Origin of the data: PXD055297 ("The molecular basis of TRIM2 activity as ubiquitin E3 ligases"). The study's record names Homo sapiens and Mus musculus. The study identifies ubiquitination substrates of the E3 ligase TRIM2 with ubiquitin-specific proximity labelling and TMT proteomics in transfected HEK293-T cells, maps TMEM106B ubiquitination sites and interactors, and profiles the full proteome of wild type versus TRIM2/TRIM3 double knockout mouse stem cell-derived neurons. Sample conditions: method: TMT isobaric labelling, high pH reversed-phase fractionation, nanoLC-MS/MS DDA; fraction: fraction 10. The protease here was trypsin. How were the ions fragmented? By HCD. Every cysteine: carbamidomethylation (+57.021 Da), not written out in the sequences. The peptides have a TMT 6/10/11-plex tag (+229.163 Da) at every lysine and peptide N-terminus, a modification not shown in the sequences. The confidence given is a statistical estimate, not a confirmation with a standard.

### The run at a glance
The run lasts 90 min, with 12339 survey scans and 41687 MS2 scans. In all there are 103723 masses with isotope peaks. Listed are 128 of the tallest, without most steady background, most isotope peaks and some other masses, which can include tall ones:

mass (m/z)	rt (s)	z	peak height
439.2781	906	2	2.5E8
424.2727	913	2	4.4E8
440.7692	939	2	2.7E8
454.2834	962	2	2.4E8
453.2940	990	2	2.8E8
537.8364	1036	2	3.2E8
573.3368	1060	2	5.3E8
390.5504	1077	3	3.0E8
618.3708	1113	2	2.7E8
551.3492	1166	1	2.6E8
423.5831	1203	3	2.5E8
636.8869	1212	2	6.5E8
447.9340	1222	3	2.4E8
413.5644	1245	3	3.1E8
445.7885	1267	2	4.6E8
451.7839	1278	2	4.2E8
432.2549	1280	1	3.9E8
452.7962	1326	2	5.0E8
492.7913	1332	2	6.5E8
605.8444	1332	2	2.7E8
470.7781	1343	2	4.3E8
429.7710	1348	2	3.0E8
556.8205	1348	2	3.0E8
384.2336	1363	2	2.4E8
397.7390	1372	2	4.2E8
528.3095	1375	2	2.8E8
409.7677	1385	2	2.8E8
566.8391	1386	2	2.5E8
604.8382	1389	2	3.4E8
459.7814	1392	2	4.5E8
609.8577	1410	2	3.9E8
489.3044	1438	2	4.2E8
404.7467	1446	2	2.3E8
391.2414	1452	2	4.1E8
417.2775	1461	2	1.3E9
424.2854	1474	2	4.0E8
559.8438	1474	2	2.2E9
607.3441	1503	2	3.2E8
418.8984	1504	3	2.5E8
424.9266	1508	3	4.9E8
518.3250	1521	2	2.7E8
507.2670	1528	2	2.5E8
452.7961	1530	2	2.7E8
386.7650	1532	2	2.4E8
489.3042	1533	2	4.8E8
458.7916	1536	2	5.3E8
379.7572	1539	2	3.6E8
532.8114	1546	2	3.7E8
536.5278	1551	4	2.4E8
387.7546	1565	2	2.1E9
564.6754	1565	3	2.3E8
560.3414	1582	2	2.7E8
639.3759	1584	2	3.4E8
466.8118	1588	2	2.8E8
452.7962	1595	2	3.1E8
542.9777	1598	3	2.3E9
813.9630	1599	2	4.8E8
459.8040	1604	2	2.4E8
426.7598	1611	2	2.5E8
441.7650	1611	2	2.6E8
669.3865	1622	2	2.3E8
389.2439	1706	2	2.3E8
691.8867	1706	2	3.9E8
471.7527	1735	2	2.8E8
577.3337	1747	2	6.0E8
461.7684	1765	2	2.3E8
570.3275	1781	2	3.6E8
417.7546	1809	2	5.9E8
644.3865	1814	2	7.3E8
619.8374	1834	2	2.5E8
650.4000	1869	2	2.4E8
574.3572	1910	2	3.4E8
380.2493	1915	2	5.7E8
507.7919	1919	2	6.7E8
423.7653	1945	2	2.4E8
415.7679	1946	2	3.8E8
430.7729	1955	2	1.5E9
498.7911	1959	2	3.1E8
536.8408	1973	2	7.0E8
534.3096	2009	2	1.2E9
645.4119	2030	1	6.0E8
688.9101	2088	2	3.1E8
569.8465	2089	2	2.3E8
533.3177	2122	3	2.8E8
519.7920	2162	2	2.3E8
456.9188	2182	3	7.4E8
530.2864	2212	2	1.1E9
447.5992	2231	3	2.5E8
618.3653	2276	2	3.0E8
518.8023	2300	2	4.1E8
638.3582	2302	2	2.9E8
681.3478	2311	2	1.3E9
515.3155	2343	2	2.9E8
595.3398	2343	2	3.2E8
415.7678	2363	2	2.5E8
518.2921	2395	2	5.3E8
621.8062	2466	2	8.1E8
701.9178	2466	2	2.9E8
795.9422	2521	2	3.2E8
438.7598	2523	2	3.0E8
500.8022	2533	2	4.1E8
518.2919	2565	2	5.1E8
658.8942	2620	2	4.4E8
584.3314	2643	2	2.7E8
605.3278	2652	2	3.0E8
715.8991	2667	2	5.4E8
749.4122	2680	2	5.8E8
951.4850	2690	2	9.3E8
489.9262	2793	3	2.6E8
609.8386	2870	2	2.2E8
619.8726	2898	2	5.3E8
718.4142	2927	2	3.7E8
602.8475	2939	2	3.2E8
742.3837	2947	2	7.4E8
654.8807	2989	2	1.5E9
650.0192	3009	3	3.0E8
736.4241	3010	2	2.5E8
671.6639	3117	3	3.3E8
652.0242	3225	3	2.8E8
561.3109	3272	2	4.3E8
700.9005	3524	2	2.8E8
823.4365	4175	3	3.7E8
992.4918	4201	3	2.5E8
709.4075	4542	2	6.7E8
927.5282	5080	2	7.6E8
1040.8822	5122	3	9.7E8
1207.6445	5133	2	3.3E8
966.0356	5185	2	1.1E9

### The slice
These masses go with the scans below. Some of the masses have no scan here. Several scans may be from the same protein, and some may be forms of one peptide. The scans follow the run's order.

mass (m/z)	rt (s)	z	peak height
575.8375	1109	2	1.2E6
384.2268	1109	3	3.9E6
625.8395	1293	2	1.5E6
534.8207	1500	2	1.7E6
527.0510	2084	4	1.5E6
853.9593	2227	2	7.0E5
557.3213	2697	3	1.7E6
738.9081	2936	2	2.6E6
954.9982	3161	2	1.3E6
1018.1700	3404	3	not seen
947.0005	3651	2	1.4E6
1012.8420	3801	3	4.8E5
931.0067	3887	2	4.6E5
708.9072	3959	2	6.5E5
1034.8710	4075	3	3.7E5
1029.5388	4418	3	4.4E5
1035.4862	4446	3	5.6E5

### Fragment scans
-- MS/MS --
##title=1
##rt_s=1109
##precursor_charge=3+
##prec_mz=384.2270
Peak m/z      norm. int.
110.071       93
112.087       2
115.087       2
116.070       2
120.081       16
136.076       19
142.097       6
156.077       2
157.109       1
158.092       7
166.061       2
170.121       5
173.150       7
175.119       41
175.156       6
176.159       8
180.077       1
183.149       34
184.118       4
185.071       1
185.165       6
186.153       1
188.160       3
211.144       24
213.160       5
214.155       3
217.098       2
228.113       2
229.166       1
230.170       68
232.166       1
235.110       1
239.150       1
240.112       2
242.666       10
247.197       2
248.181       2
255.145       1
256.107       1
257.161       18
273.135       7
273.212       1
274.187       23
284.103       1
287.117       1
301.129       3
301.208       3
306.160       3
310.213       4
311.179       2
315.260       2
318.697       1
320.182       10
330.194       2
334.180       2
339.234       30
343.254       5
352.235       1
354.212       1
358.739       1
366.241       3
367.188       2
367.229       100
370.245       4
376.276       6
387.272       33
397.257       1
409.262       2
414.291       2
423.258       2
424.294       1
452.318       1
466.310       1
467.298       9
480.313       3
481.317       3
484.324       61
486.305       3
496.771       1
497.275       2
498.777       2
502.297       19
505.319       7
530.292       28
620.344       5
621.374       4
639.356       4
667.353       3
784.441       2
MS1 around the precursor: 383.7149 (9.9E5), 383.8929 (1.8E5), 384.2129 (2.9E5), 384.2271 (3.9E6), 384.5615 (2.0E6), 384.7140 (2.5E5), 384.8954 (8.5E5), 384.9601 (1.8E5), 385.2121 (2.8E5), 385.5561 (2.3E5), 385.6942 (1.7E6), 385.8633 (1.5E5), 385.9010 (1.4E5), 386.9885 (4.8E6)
Annotated peaks: y(1) at 175.119, y(2) at 274.187, y(3) at 387.272, y(4) at 484.324, y(4)++ at 242.666, y(6) at 784.441, b(1) at 367.229, b(1)++ at 184.118, b(2) at 530.292, b(3) at 667.353, b(3)++ at 334.180, y(1)-H2O at 157.109, y(1)-NH3 at 158.092, y(2)-NH3 at 257.161, y(3)-NH3 at 370.245, y(4)-H2O at 466.310, y(4)-NH3 at 467.298, a(1) at 339.234, a(2) at 502.297, a(3) at 639.356, int PI-CO at 183.149, int IV-CO at 185.165, int PI at 211.144, int IV at 213.160, int YH-CO at 273.135, int YH at 301.129, int PIV at 310.213, Imm-H at 110.071, Imm-R-NH3 at 112.087, Imm-Y at 136.076, whole tag at 230.170
Leading candidate: HYHPIVR - 99%
Protein: Nucleolar complex protein 3 homolog (Noc3l, Q8VI84)

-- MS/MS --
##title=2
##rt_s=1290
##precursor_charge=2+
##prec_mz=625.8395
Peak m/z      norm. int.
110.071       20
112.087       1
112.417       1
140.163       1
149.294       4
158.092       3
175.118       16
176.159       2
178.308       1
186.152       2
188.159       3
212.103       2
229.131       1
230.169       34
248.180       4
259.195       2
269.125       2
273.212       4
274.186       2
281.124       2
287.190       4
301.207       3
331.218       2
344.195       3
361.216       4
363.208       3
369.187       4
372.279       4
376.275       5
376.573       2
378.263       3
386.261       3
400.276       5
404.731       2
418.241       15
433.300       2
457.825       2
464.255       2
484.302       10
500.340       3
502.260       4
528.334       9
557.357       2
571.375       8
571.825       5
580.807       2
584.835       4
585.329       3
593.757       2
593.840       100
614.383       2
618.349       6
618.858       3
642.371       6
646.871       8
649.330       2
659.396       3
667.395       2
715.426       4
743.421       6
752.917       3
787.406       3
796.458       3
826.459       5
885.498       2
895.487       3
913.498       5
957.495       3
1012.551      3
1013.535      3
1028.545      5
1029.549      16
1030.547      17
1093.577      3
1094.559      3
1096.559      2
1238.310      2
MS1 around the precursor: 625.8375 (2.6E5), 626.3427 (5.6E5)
Annotated peaks: y(1) at 175.118, y(2) at 274.186, y(3) at 361.216, b(1) at 287.190, b(2) at 400.276, b(3) at 528.334, b(4) at 642.371, b(5) at 743.421, y(1)-NH3 at 158.092, y(3)-NH3 at 344.195, y(7)-CH4SO at 787.406, b(6)-CH4SO at 826.459, b(8)-CH4SO at 1012.551, a(1) at 259.195, a(2) at 372.279, a(3) at 500.340, a(4) at 614.383, a(5) at 715.426, parent-CH4SO++ at 593.840, Imm-R-NH3 at 112.087, whole tag at 230.169
Leading candidate: GLQNTM(+15.99)SVR - 99%
Protein: WD repeat-containing protein 36 (WDR36, Q8NI36, Homo sapiens)

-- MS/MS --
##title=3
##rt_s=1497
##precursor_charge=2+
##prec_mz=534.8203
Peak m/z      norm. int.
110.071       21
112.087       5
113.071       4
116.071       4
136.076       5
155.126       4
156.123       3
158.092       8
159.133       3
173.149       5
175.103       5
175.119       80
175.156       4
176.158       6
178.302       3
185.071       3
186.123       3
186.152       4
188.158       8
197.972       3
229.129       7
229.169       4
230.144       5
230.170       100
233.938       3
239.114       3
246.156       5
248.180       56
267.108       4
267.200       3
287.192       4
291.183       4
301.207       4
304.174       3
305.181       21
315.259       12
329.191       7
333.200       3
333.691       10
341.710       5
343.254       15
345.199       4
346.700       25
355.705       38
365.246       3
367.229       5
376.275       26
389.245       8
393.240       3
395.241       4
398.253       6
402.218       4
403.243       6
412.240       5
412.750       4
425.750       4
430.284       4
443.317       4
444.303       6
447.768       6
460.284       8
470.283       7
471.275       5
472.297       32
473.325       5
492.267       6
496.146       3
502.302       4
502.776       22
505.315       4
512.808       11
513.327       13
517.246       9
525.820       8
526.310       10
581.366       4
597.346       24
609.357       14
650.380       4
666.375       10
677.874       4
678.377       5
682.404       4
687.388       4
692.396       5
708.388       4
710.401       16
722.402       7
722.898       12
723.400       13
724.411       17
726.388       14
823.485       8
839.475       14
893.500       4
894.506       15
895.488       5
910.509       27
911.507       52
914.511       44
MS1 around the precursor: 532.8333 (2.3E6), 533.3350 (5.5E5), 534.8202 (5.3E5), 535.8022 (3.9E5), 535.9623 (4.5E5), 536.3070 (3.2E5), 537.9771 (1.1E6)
Annotated peaks: y(1) at 175.119, y(2) at 246.156, y(4) at 460.284, y(5) at 597.346, y(6) at 726.388, b(1) at 343.254, b(2) at 472.297, b(3) at 609.357, b(4) at 710.401, b(4)++ at 355.705, b(5) at 823.485, b(6)++ at 447.768, y(1)-NH3 at 158.092, y(2)-NH3 at 229.129, b(4)-H2O at 692.396, b(4)-H2O++ at 346.700, b(5)-H2O++ at 403.243, a(1) at 315.259, a(2) at 444.303, a(3) at 581.366, a(4) at 682.404, parent-H2O++ at 525.820, parent-NH3++ at 526.310, Imm-H at 110.071, Imm-R-NH3 at 112.087, whole tag at 230.170
Leading candidate: LEHTLAR - 95%
Protein: Calcium-transporting ATPase type 2C member 1 (Atp2c1, Q80XR2)

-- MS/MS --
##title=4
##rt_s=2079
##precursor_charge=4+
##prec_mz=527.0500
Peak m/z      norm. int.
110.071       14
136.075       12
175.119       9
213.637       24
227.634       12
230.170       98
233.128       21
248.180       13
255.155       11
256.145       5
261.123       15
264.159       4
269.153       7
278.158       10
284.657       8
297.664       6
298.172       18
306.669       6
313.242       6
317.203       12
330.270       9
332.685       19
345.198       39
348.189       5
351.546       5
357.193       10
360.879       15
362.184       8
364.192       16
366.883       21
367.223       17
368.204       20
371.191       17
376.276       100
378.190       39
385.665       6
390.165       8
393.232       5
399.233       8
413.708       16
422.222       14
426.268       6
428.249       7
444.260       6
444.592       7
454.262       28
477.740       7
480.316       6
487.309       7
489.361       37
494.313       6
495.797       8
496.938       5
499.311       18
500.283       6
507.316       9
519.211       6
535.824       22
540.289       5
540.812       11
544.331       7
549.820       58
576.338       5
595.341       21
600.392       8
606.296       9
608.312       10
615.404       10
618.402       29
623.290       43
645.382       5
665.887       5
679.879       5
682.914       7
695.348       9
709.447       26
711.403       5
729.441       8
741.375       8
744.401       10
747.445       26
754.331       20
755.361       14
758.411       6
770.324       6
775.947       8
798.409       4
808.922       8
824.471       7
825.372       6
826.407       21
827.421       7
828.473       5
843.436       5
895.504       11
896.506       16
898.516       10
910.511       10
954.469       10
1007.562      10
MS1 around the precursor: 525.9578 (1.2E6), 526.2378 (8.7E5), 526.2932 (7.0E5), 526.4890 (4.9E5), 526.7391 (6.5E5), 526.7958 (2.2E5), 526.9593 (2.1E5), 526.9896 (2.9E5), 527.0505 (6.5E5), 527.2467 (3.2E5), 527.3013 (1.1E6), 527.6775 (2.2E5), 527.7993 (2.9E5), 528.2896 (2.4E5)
Annotated peaks: y(1) at 376.276, y(2) at 489.361, y(3) at 618.402, y(4) at 747.445, y(5) at 910.511, y(6) at 1007.562, y(7)++ at 682.914, y(9)++ at 775.947, b(1) at 317.203, b(2) at 454.262, b(2)++ at 227.634, b(3)++ at 278.158, b(4)++ at 306.669, b(5) at 741.375, b(5)++ at 371.191, b(6)++ at 549.820, b(6)+++ at 366.883, b(7)+++ at 399.233, b(8)++ at 679.879, b(9)++ at 744.401, b(10)++ at 808.922, y(3)-H2O at 600.392, y(4)-H2O at 729.441, b(3)-H2O++ at 269.153, b(4)-H2O++ at 297.664, b(5)-H2O++ at 362.184, b(6)-H2O++ at 540.812, a(2) at 426.268, int PYE at 390.165, int PYEE at 519.211, int GEK at 544.331, int TGEK at 645.382, Imm-H at 110.071, Imm-Y at 136.075, whole tag at 230.170
Leading candidate: SHTGEKPYEEIK - 99%
Protein: Zinc finger protein 958 (Zfp958, Q99LG7)

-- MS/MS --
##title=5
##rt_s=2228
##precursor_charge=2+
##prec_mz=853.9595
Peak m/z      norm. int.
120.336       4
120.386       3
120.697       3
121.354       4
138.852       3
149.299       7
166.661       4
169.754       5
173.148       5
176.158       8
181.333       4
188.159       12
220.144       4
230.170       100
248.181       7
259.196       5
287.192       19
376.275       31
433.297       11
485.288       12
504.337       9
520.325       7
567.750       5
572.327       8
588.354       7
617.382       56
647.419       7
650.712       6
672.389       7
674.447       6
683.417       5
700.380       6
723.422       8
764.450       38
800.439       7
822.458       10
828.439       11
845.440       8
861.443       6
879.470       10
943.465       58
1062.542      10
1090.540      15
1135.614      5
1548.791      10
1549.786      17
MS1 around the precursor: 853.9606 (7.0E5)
Annotated peaks: y(1) at 376.275, y(2) at 433.297, y(3) at 520.325, y(4) at 617.382, y(5) at 764.450, y(6) at 879.470, y(8) at 1135.614, b(1) at 287.192, b(3) at 485.288, b(4) at 572.327, b(5) at 700.380, b(6) at 828.439, b(7) at 943.465, b(8) at 1090.540, a(1) at 259.196, a(5) at 672.389, a(8) at 1062.542, parent-NH3++ at 845.440, whole tag at 230.170
Leading candidate: GPTSQQDFPSGK - 99%
Protein: Intermembrane lipid transfer protein VPS13B (Vps13b, Q80TY5)

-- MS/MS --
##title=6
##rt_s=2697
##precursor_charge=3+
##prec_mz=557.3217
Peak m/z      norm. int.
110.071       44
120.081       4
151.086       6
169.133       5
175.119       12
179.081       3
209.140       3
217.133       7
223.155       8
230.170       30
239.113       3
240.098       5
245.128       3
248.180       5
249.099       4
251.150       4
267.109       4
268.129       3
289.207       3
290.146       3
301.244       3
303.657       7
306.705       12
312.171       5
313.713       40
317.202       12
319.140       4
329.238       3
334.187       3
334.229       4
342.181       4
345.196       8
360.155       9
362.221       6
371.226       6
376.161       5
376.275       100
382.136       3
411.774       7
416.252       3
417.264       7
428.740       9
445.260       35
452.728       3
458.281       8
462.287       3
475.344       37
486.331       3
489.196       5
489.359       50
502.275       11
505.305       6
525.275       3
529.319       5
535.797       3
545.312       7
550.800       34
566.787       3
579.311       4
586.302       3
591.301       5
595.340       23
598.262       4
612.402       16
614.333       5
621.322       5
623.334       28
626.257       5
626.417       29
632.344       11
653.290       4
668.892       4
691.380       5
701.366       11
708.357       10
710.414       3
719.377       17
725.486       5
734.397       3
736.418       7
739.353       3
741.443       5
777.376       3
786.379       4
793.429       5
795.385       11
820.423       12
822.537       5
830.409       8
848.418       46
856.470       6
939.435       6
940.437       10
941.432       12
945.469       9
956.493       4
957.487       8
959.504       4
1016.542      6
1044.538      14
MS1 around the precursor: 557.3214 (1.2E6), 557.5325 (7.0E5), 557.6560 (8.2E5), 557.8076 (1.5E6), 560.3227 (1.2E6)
Annotated peaks: y(1) at 376.275, y(2) at 489.359, y(3) at 626.417, y(3)++ at 313.713, y(4) at 725.486, y(5) at 822.537, y(5)++ at 411.774, b(1) at 345.196, b(2) at 458.281, b(3) at 545.312, b(4) at 632.344, b(5) at 719.377, b(6) at 848.418, b(7) at 945.469, b(8) at 1044.538, b(9)++ at 591.301, b(4)-H2O at 614.333, b(5)-H2O at 701.366, b(6)-H2O at 830.409, a(1) at 317.202, a(5) at 691.380, a(6) at 820.423, a(8) at 1016.542, int HI-CO at 223.155, int HI at 251.150, int PVH at 334.187, Imm-H at 110.071, whole tag at 230.170
Leading candidate: DLSSSEPVHIK - 99%
Protein: Nucleolar complex protein 3 homolog (Noc3l, Q8VI84)

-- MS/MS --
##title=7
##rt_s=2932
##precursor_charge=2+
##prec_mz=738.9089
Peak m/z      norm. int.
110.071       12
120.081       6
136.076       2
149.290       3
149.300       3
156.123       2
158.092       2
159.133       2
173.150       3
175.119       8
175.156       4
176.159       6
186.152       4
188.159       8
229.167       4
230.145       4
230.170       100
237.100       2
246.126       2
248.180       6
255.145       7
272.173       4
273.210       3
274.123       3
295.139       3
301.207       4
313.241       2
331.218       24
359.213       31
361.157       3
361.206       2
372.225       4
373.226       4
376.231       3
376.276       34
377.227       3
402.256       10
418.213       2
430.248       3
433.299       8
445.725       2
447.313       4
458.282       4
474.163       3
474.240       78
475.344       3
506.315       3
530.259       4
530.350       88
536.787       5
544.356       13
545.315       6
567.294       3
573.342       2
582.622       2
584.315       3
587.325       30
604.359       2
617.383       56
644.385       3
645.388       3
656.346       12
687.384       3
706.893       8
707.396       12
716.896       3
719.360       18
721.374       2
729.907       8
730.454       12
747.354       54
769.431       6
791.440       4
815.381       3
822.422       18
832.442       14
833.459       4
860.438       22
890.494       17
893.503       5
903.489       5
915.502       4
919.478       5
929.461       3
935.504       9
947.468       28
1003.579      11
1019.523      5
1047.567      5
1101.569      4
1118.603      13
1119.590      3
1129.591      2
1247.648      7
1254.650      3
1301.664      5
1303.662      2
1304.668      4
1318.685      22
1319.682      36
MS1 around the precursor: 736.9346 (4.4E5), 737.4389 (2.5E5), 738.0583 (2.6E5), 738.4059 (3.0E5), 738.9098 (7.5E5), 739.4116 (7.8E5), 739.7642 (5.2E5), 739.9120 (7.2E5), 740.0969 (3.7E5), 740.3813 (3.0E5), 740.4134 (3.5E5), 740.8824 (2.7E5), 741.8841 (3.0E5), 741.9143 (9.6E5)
Annotated peaks: y(1) at 376.276, y(2) at 433.299, y(3) at 530.350, y(4) at 617.383, y(6) at 890.494, y(7) at 1003.579, y(8) at 1118.603, b(1) at 359.213, b(2) at 474.240, b(3) at 587.325, b(4) at 747.354, b(5) at 860.438, b(6) at 947.468, b(6)-H2O at 929.461, a(1) at 331.218, a(4) at 719.360, a(5) at 832.442, a(6) at 919.478, parent-H2O++ at 729.907, int LC-CO at 246.126, int LC at 274.123, whole tag at 230.170
Leading candidate: EDLCISPGK - 99%
Protein: Exosome complex component RRP43 (Exosc8, Q9D753)

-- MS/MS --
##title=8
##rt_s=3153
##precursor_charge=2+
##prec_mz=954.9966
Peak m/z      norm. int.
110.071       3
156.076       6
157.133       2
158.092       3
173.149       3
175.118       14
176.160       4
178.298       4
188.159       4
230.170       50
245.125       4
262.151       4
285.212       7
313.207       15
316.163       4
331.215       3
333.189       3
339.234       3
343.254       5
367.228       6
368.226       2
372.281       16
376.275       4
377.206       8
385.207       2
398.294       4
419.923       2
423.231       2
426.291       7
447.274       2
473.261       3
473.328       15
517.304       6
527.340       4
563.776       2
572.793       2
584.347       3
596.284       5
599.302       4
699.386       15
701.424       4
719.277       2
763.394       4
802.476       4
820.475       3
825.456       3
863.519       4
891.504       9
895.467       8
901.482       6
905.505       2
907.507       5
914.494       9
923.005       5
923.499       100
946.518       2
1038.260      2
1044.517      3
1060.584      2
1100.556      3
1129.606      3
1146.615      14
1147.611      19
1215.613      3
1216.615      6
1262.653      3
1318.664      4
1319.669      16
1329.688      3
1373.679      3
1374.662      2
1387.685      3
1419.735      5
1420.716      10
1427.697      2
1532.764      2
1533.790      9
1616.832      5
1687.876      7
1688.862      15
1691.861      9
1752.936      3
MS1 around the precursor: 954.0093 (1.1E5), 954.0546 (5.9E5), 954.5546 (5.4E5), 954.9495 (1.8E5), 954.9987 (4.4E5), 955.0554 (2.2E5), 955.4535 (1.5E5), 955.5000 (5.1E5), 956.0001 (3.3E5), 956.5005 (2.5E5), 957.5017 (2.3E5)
Annotated peaks: y(1) at 175.118, y(2) at 262.151, y(3) at 333.189, y(5) at 517.304, y(7) at 701.424, y(8) at 802.476, y(11) at 1146.615, y(13) at 1318.664, y(14) at 1419.735, y(15) at 1532.764, b(1) at 377.206, b(5) at 763.394, y(1)-NH3 at 158.092, y(2)-NH3 at 245.125, y(3)-NH3 at 316.163, y(9)-NH3 at 914.494, y(11)-NH3 at 1129.606, b(2)-CH4SO at 426.291, b(3)-CH4SO at 527.340, b(5)-CH4SO at 699.386, b(10)-CH4SO at 1215.613, b(11)-H2O at 1374.662, parent-CH4SO++ at 923.005, whole tag at 230.170, y(11) iso1 at 1147.611
Leading candidate: M(+15.99)ITGDSQETAIAIASR - 99%
Protein: Calcium-transporting ATPase type 2C member 1 (Atp2c1, Q80XR2)

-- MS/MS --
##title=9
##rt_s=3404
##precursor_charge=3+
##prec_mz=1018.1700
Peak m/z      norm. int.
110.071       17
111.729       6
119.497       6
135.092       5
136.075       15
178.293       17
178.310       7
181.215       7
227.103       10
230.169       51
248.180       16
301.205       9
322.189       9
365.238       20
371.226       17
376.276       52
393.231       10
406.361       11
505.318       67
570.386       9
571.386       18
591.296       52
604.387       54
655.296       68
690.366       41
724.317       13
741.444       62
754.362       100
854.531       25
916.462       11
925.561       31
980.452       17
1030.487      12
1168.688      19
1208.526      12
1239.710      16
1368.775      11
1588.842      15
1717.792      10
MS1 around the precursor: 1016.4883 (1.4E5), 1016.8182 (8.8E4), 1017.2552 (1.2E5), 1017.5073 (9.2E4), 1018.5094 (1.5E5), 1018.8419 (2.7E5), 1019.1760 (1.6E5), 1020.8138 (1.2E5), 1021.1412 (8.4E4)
Annotated peaks: y(1) at 376.276, y(2) at 505.318, y(3) at 604.387, y(4) at 741.444, y(4)++ at 371.226, y(5) at 854.531, y(6) at 925.561, y(9) at 1168.688, y(10) at 1239.710, y(11) at 1368.775, y(13) at 1588.842, b(1) at 393.231, b(3) at 655.296, b(4) at 754.362, b(6) at 980.452, b(8) at 1208.526, b(3)-CH4SO at 591.296, b(4)-CH4SO at 690.366, b(6)-CH4SO at 916.462, a(1) at 365.238, int PE at 227.103, int ALH at 322.189, Imm-H at 110.071, Imm-Y at 136.075, whole tag at 230.169
Leading candidate: YM(+15.99)DVPENNQQGYEAGSVALHVEK - 99%
Protein: Dipeptidyl peptidase 9 (Dpp9, Q8BVG4)

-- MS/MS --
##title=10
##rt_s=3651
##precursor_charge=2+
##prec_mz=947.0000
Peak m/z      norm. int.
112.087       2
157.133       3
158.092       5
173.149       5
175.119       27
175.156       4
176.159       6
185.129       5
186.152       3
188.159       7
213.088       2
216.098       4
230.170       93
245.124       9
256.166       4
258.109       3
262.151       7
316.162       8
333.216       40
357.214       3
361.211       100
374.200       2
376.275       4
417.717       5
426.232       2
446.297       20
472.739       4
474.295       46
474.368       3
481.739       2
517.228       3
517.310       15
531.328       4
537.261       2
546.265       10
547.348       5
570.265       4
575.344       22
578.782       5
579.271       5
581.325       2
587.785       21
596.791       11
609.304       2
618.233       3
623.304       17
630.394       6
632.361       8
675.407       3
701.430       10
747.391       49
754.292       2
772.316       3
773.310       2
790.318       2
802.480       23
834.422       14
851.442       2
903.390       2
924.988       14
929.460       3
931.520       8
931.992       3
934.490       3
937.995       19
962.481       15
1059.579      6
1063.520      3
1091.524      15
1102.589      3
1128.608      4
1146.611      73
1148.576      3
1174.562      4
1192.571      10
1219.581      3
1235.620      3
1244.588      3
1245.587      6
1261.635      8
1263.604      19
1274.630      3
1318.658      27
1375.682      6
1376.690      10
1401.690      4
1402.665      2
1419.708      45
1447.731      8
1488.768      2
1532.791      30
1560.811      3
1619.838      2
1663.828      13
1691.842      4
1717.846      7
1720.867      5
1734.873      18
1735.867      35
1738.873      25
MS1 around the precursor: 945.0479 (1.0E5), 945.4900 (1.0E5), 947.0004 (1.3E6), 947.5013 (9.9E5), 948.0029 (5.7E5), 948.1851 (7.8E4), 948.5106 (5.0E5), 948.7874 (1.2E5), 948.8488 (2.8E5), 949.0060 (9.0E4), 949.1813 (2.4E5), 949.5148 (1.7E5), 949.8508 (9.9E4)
Compared with scan 8, this peptide measures about 15.99 Da lighter. The peaks in common include scan 8's y(2), y(5), y(7), y(8), y(11), y(13), y(14) and y(15). Shifted by that mass: scan 8's b(1) to 361.211, b(5) to 747.391.
Annotated peaks: y(1) at 175.119, y(2) at 262.151, y(5) at 517.310, y(6) at 630.394, y(7) at 701.430, y(8) at 802.480, y(9) at 931.520, y(10) at 1059.579, y(11) at 1146.611, y(12) at 1261.635, y(13) at 1318.658, y(14) at 1419.708, y(15) at 1532.791, b(1) at 361.211, b(2) at 474.295, b(3) at 575.344, b(4) at 632.361, b(5) at 747.391, b(6) at 834.422, b(7) at 962.481, b(8) at 1091.524, b(9) at 1192.571, b(10) at 1263.604, b(11) at 1376.690, b(12) at 1447.731, b(13) at 1560.811, y(1)-NH3 at 158.092, y(2)-NH3 at 245.124, y(3)-NH3 at 316.162, y(11)-H2O at 1128.608, y(14)-H2O at 1401.690, b(9)-H2O at 1174.562, b(10)-H2O at 1245.587, a(1) at 333.216, a(2) at 446.297, a(3) at 547.348, a(7) at 934.490, a(10) at 1235.620, parent-H2O++ at 937.995, int AI-CO at 157.133, int AI at 185.129, int SQ at 216.098, int AIA at 256.166, int QE at 258.109, int TAIA at 357.214, Imm-R-NH3 at 112.087, whole tag at 230.170
Leading candidate: MITGDSQETAIAIASR - 99%
Protein: Calcium-transporting ATPase type 2C member 1 (Atp2c1, Q80XR2)

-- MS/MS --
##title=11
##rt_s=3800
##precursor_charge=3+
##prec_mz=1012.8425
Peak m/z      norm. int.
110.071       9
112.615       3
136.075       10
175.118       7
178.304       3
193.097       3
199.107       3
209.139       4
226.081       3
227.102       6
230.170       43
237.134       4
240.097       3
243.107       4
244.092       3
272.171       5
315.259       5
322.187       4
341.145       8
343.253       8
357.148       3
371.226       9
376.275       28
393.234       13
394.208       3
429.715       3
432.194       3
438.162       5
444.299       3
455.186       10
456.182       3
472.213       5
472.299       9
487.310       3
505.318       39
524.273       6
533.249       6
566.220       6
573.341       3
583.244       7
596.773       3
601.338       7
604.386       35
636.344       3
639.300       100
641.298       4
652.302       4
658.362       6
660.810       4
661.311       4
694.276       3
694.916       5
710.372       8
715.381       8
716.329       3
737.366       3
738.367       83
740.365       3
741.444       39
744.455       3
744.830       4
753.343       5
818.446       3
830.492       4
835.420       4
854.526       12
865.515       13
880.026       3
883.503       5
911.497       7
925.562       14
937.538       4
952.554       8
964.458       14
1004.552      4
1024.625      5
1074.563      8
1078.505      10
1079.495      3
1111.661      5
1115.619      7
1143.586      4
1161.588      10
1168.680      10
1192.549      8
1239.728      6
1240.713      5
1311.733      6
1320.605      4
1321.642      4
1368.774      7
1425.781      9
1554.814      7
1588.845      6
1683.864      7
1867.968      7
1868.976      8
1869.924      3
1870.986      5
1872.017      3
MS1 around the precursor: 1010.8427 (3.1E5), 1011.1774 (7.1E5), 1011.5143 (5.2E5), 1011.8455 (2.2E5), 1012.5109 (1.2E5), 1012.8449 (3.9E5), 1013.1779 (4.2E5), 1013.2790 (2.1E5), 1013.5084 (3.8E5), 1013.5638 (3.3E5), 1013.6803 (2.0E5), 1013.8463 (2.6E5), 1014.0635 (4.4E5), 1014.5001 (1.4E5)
Relative to scan 9, this peptide measures about 15.98 Da lighter. Shared peaks include that scan's y(4), y(4)++, y(5), y(6), y(9), y(10), y(11) and y(13). Moved by the same mass: that scan's b(3) to 639.300, b(4) to 738.367, b(6) to 964.458, b(8) to 1192.549.
Annotated peaks: y(1) at 376.275, y(2) at 505.318, y(3) at 604.386, y(4) at 741.444, y(4)++ at 371.226, y(5) at 854.526, y(6) at 925.562, y(7) at 1024.625, y(8) at 1111.661, y(9) at 1168.680, y(10) at 1239.728, y(11) at 1368.774, y(13) at 1588.845, b(1) at 393.234, b(2) at 524.273, b(3) at 639.300, b(4) at 738.367, b(5) at 835.420, b(6) at 964.458, b(7) at 1078.505, b(8) at 1192.549, b(9) at 1320.605, y(2)-H2O at 487.310, a(4) at 710.372, int PE-CO at 199.107, int HV-CO at 209.139, int EN-H2O at 226.081, int PE at 227.102, int HV at 237.134, int NQ at 243.107, int EN at 244.092, int ALH at 322.187, int PEN at 341.145, int NNQ at 357.148, int PENN at 455.186, int PENNQ at 583.244, Imm-H at 110.071, Imm-Y at 136.075, whole tag at 230.170
Leading candidate: YMDVPENNQQGYEAGSVALHVEK - 99%
Protein: Dipeptidyl peptidase 9 (Dpp9, Q8BVG4)
Further peaks fit a co-eluting peptide: LEEGGPVYSPPAQVVVR/2 at m/z 1013.56, with y(1) at 175.118, b(2) at 472.299, b(3) at 601.338, b(4) at 658.362, b(5) at 715.381, b(7) at 911.497, y(9) at 952.554, b(8) at 1074.563, y(10) at 1115.619, b(9) at 1161.588, y(12) at 1311.733, y(14) at 1425.781, y(15) at 1554.814, y(16) at 1683.864

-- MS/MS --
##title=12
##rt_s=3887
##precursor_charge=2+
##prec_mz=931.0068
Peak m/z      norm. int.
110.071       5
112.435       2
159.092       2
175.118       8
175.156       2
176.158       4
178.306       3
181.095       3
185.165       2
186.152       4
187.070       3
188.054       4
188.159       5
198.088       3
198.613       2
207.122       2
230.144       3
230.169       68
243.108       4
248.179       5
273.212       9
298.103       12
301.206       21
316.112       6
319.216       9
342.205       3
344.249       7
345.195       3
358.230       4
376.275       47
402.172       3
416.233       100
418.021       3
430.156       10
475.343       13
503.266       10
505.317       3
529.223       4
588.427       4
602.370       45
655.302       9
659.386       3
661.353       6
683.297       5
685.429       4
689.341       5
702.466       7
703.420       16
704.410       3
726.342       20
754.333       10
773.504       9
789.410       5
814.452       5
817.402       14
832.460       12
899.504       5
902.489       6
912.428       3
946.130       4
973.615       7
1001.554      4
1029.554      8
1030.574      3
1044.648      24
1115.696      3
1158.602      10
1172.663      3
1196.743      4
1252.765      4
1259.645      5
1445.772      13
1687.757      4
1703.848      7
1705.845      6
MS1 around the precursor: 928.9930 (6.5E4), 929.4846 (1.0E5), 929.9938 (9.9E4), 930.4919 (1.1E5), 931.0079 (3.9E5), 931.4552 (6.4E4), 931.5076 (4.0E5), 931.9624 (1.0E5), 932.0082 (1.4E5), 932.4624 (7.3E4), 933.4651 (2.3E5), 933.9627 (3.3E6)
Annotated peaks: y(1) at 376.275, y(2) at 505.317, y(3) at 602.370, y(4) at 703.420, y(5) at 832.460, y(8) at 1172.663, y(10) at 1445.772, b(1) at 301.206, b(2) at 416.233, b(3) at 503.266, b(4) at 689.341, b(5) at 817.402, b(7) at 1029.554, b(8) at 1158.602, b(9) at 1259.645, y(5)-H2O at 814.452, a(1) at 273.212, a(4) at 661.353, a(5) at 789.410, a(7) at 1001.554, Imm-W at 159.092, whole tag at 230.169
Leading candidate: AN(+0.98)SWQLVETPEK - 99%
Protein: Disks large-associated protein 4 (Dlgap4, B1AZP2)

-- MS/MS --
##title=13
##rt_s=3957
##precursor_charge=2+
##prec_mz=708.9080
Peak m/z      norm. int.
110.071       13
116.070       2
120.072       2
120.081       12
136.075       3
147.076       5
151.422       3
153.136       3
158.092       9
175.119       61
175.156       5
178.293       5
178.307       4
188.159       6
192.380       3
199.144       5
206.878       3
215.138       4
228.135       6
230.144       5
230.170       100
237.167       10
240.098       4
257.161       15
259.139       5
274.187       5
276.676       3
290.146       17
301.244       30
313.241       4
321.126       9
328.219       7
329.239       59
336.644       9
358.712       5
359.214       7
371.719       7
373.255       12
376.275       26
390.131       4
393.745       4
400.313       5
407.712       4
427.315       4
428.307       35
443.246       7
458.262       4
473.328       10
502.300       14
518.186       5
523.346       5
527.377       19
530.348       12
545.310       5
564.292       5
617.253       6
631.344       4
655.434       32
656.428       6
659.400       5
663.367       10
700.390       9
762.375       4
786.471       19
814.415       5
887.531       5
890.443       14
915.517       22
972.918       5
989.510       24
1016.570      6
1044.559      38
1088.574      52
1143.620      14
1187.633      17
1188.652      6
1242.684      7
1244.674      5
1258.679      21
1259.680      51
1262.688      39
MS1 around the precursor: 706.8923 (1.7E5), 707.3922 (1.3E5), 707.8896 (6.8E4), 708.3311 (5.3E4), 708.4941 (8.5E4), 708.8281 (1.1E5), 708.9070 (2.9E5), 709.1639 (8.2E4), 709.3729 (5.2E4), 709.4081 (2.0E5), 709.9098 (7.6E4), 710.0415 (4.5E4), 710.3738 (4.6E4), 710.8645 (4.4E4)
Annotated peaks: y(1) at 175.119, y(2) at 274.187, y(3) at 373.255, y(4) at 502.300, y(5) at 631.344, y(6) at 762.375, y(7) at 890.443, y(8) at 989.510, y(9) at 1088.574, b(1) at 329.239, b(2) at 428.307, b(3) at 527.377, b(4) at 655.434, b(5) at 786.471, b(6) at 915.517, b(7) at 1044.559, b(8) at 1143.620, b(9) at 1242.684, y(1)-NH3 at 158.092, y(2)-NH3 at 257.161, a(1) at 301.244, a(2) at 400.313, a(7) at 1016.570, parent-NH3++ at 700.390, int VV at 199.144, int VQ at 228.135, int MEE at 390.131, whole tag at 230.170
Leading candidate: VVVQMEEVVR - 99%
Protein: Matrix metalloproteinase-15 (Mmp15, O54732)

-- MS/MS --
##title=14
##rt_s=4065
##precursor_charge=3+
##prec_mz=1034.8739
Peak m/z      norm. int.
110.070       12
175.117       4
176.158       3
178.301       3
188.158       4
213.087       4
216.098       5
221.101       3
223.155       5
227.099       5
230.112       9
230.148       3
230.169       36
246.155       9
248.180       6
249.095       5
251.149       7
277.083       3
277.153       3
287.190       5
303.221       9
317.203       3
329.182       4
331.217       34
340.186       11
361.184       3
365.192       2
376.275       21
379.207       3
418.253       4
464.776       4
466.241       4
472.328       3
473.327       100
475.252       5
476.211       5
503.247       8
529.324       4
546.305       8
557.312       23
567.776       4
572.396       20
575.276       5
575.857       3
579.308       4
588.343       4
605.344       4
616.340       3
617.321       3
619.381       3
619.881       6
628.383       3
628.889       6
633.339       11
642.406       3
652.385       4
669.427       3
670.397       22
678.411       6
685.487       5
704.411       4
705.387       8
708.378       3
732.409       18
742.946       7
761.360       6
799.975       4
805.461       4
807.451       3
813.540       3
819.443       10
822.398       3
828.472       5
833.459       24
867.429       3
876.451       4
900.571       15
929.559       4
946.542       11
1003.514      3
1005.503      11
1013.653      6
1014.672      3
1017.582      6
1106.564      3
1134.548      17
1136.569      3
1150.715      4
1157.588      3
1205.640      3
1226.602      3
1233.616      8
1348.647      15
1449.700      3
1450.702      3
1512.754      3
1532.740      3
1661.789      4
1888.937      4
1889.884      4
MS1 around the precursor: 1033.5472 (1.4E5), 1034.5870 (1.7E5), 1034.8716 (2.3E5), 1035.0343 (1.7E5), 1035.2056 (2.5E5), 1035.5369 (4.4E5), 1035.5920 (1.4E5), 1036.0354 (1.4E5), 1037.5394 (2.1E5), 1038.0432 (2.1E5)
Annotated peaks: y(1) at 376.275, y(2) at 473.327, y(3) at 572.396, y(4) at 685.487, y(5) at 813.540, y(6) at 900.571, y(7) at 1013.653, y(8) at 1150.715, y(8)++ at 575.857, b(1) at 331.217, b(2) at 418.253, b(3) at 546.305, b(4) at 633.339, b(5) at 732.409, b(6) at 819.443, b(7) at 876.451, b(8) at 1005.503, b(9) at 1134.548, b(10) at 1233.616, b(11) at 1348.647, b(12) at 1449.700, a(1) at 303.221, a(4) at 605.344, a(5) at 704.411, int SQ at 216.098, int HL-CO at 223.155, int HL at 251.149, int M(+15.99)E at 277.083, int LSQ at 329.182, int VQH at 365.192, int QHL at 379.207, int QHLS at 466.241, Imm-H at 110.070, whole tag at 230.169, b(12) iso1 at 1450.702
Leading candidate: TSQSVSGEEVDTM(+15.99)EVQHLSQIVPK - 99%
Protein: Calcium-transporting ATPase type 2C member 1 (Atp2c1, Q80XR2)

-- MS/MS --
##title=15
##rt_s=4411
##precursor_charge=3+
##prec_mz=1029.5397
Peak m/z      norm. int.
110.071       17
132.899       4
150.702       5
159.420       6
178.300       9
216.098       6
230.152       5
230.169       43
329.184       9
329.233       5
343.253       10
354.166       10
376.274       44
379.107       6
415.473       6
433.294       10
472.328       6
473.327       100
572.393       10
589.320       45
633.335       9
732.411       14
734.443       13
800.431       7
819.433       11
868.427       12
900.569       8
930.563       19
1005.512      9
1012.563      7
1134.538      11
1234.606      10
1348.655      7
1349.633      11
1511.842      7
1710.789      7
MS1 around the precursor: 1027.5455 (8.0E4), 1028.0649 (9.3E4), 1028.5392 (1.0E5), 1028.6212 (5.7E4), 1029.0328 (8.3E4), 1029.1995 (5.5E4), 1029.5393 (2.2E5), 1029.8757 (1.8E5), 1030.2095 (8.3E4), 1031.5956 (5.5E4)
Relative to scan 14, the neutral mass is about 16.00 Da lighter. Recurring here: scan 14's b(6), b(8), b(9), b(11), y(1), y(2), y(3) and y(6).
Annotated peaks: y(1) at 376.274, y(2) at 473.327, y(3) at 572.393, y(6) at 900.569, b(4) at 633.335, b(5) at 732.411, b(6) at 819.433, b(8) at 1005.512, b(9) at 1134.538, b(11) at 1348.655, int SQ at 216.098, Imm-H at 110.071, whole tag at 230.169
Leading candidate: TSQSVSGEEVDTMEVQHLSQIVPK - 90%
Protein: Calcium-transporting ATPase type 2C member 1 (Atp2c1, Q80XR2)

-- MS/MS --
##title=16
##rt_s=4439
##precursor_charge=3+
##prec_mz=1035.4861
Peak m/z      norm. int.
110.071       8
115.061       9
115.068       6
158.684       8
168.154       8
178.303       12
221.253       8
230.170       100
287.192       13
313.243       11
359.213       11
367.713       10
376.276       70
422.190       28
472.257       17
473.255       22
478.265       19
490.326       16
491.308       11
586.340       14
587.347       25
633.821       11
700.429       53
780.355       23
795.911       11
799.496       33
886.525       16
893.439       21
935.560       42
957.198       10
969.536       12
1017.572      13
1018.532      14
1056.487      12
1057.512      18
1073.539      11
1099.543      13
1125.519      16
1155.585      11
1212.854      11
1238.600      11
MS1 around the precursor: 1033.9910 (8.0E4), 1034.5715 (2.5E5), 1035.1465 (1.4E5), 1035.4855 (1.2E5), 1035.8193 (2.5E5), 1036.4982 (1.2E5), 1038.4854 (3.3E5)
Annotated peaks: none
Leading candidate: not identified

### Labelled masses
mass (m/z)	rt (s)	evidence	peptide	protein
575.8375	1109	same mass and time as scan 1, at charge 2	HYHPIVR	Noc3l
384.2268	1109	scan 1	HYHPIVR	Noc3l
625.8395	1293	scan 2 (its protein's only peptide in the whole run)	GLQNTM(+15.99)SVR	WDR36 (rests on one peptide)
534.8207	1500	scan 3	LEHTLAR	Atp2c1
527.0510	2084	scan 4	SHTGEKPYEEIK	Zfp958
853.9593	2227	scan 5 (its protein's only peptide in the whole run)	GPTSQQDFPSGK	Vps13b (rests on one peptide)
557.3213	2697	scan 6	DLSSSEPVHIK	Noc3l
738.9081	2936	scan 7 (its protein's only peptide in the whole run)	EDLCISPGK	Exosc8 (rests on one peptide)
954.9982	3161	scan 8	M(+15.99)ITGDSQETAIAIASR	Atp2c1
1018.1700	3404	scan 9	YM(+15.99)DVPENNQQGYEAGSVALHVEK	Dpp9
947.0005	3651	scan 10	MITGDSQETAIAIASR	Atp2c1
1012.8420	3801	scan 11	YMDVPENNQQGYEAGSVALHVEK	Dpp9
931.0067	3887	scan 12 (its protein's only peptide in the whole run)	AN(+0.98)SWQLVETPEK	Dlgap4 (rests on one peptide)
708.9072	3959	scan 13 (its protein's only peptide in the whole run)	VVVQMEEVVR	Mmp15 (rests on one peptide)
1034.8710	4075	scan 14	TSQSVSGEEVDTM(+15.99)EVQHLSQIVPK	Atp2c1
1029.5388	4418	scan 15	TSQSVSGEEVDTMEVQHLSQIVPK	Atp2c1
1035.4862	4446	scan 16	unassigned	-

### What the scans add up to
- Scans 1 and 6: 2 peptides of Nucleolar complex protein 3 homolog (Noc3l, Q8VI84). These scans cover residues 113-123 and 698-704 of its 807 residues.
- Scans 3, 8, 10, 14 and 15: 3 peptides of Calcium-transporting ATPase type 2C member 1 (Atp2c1, Q80XR2). These scans cover residues 147-153, 567-582 and 589-612 of its 918 residues.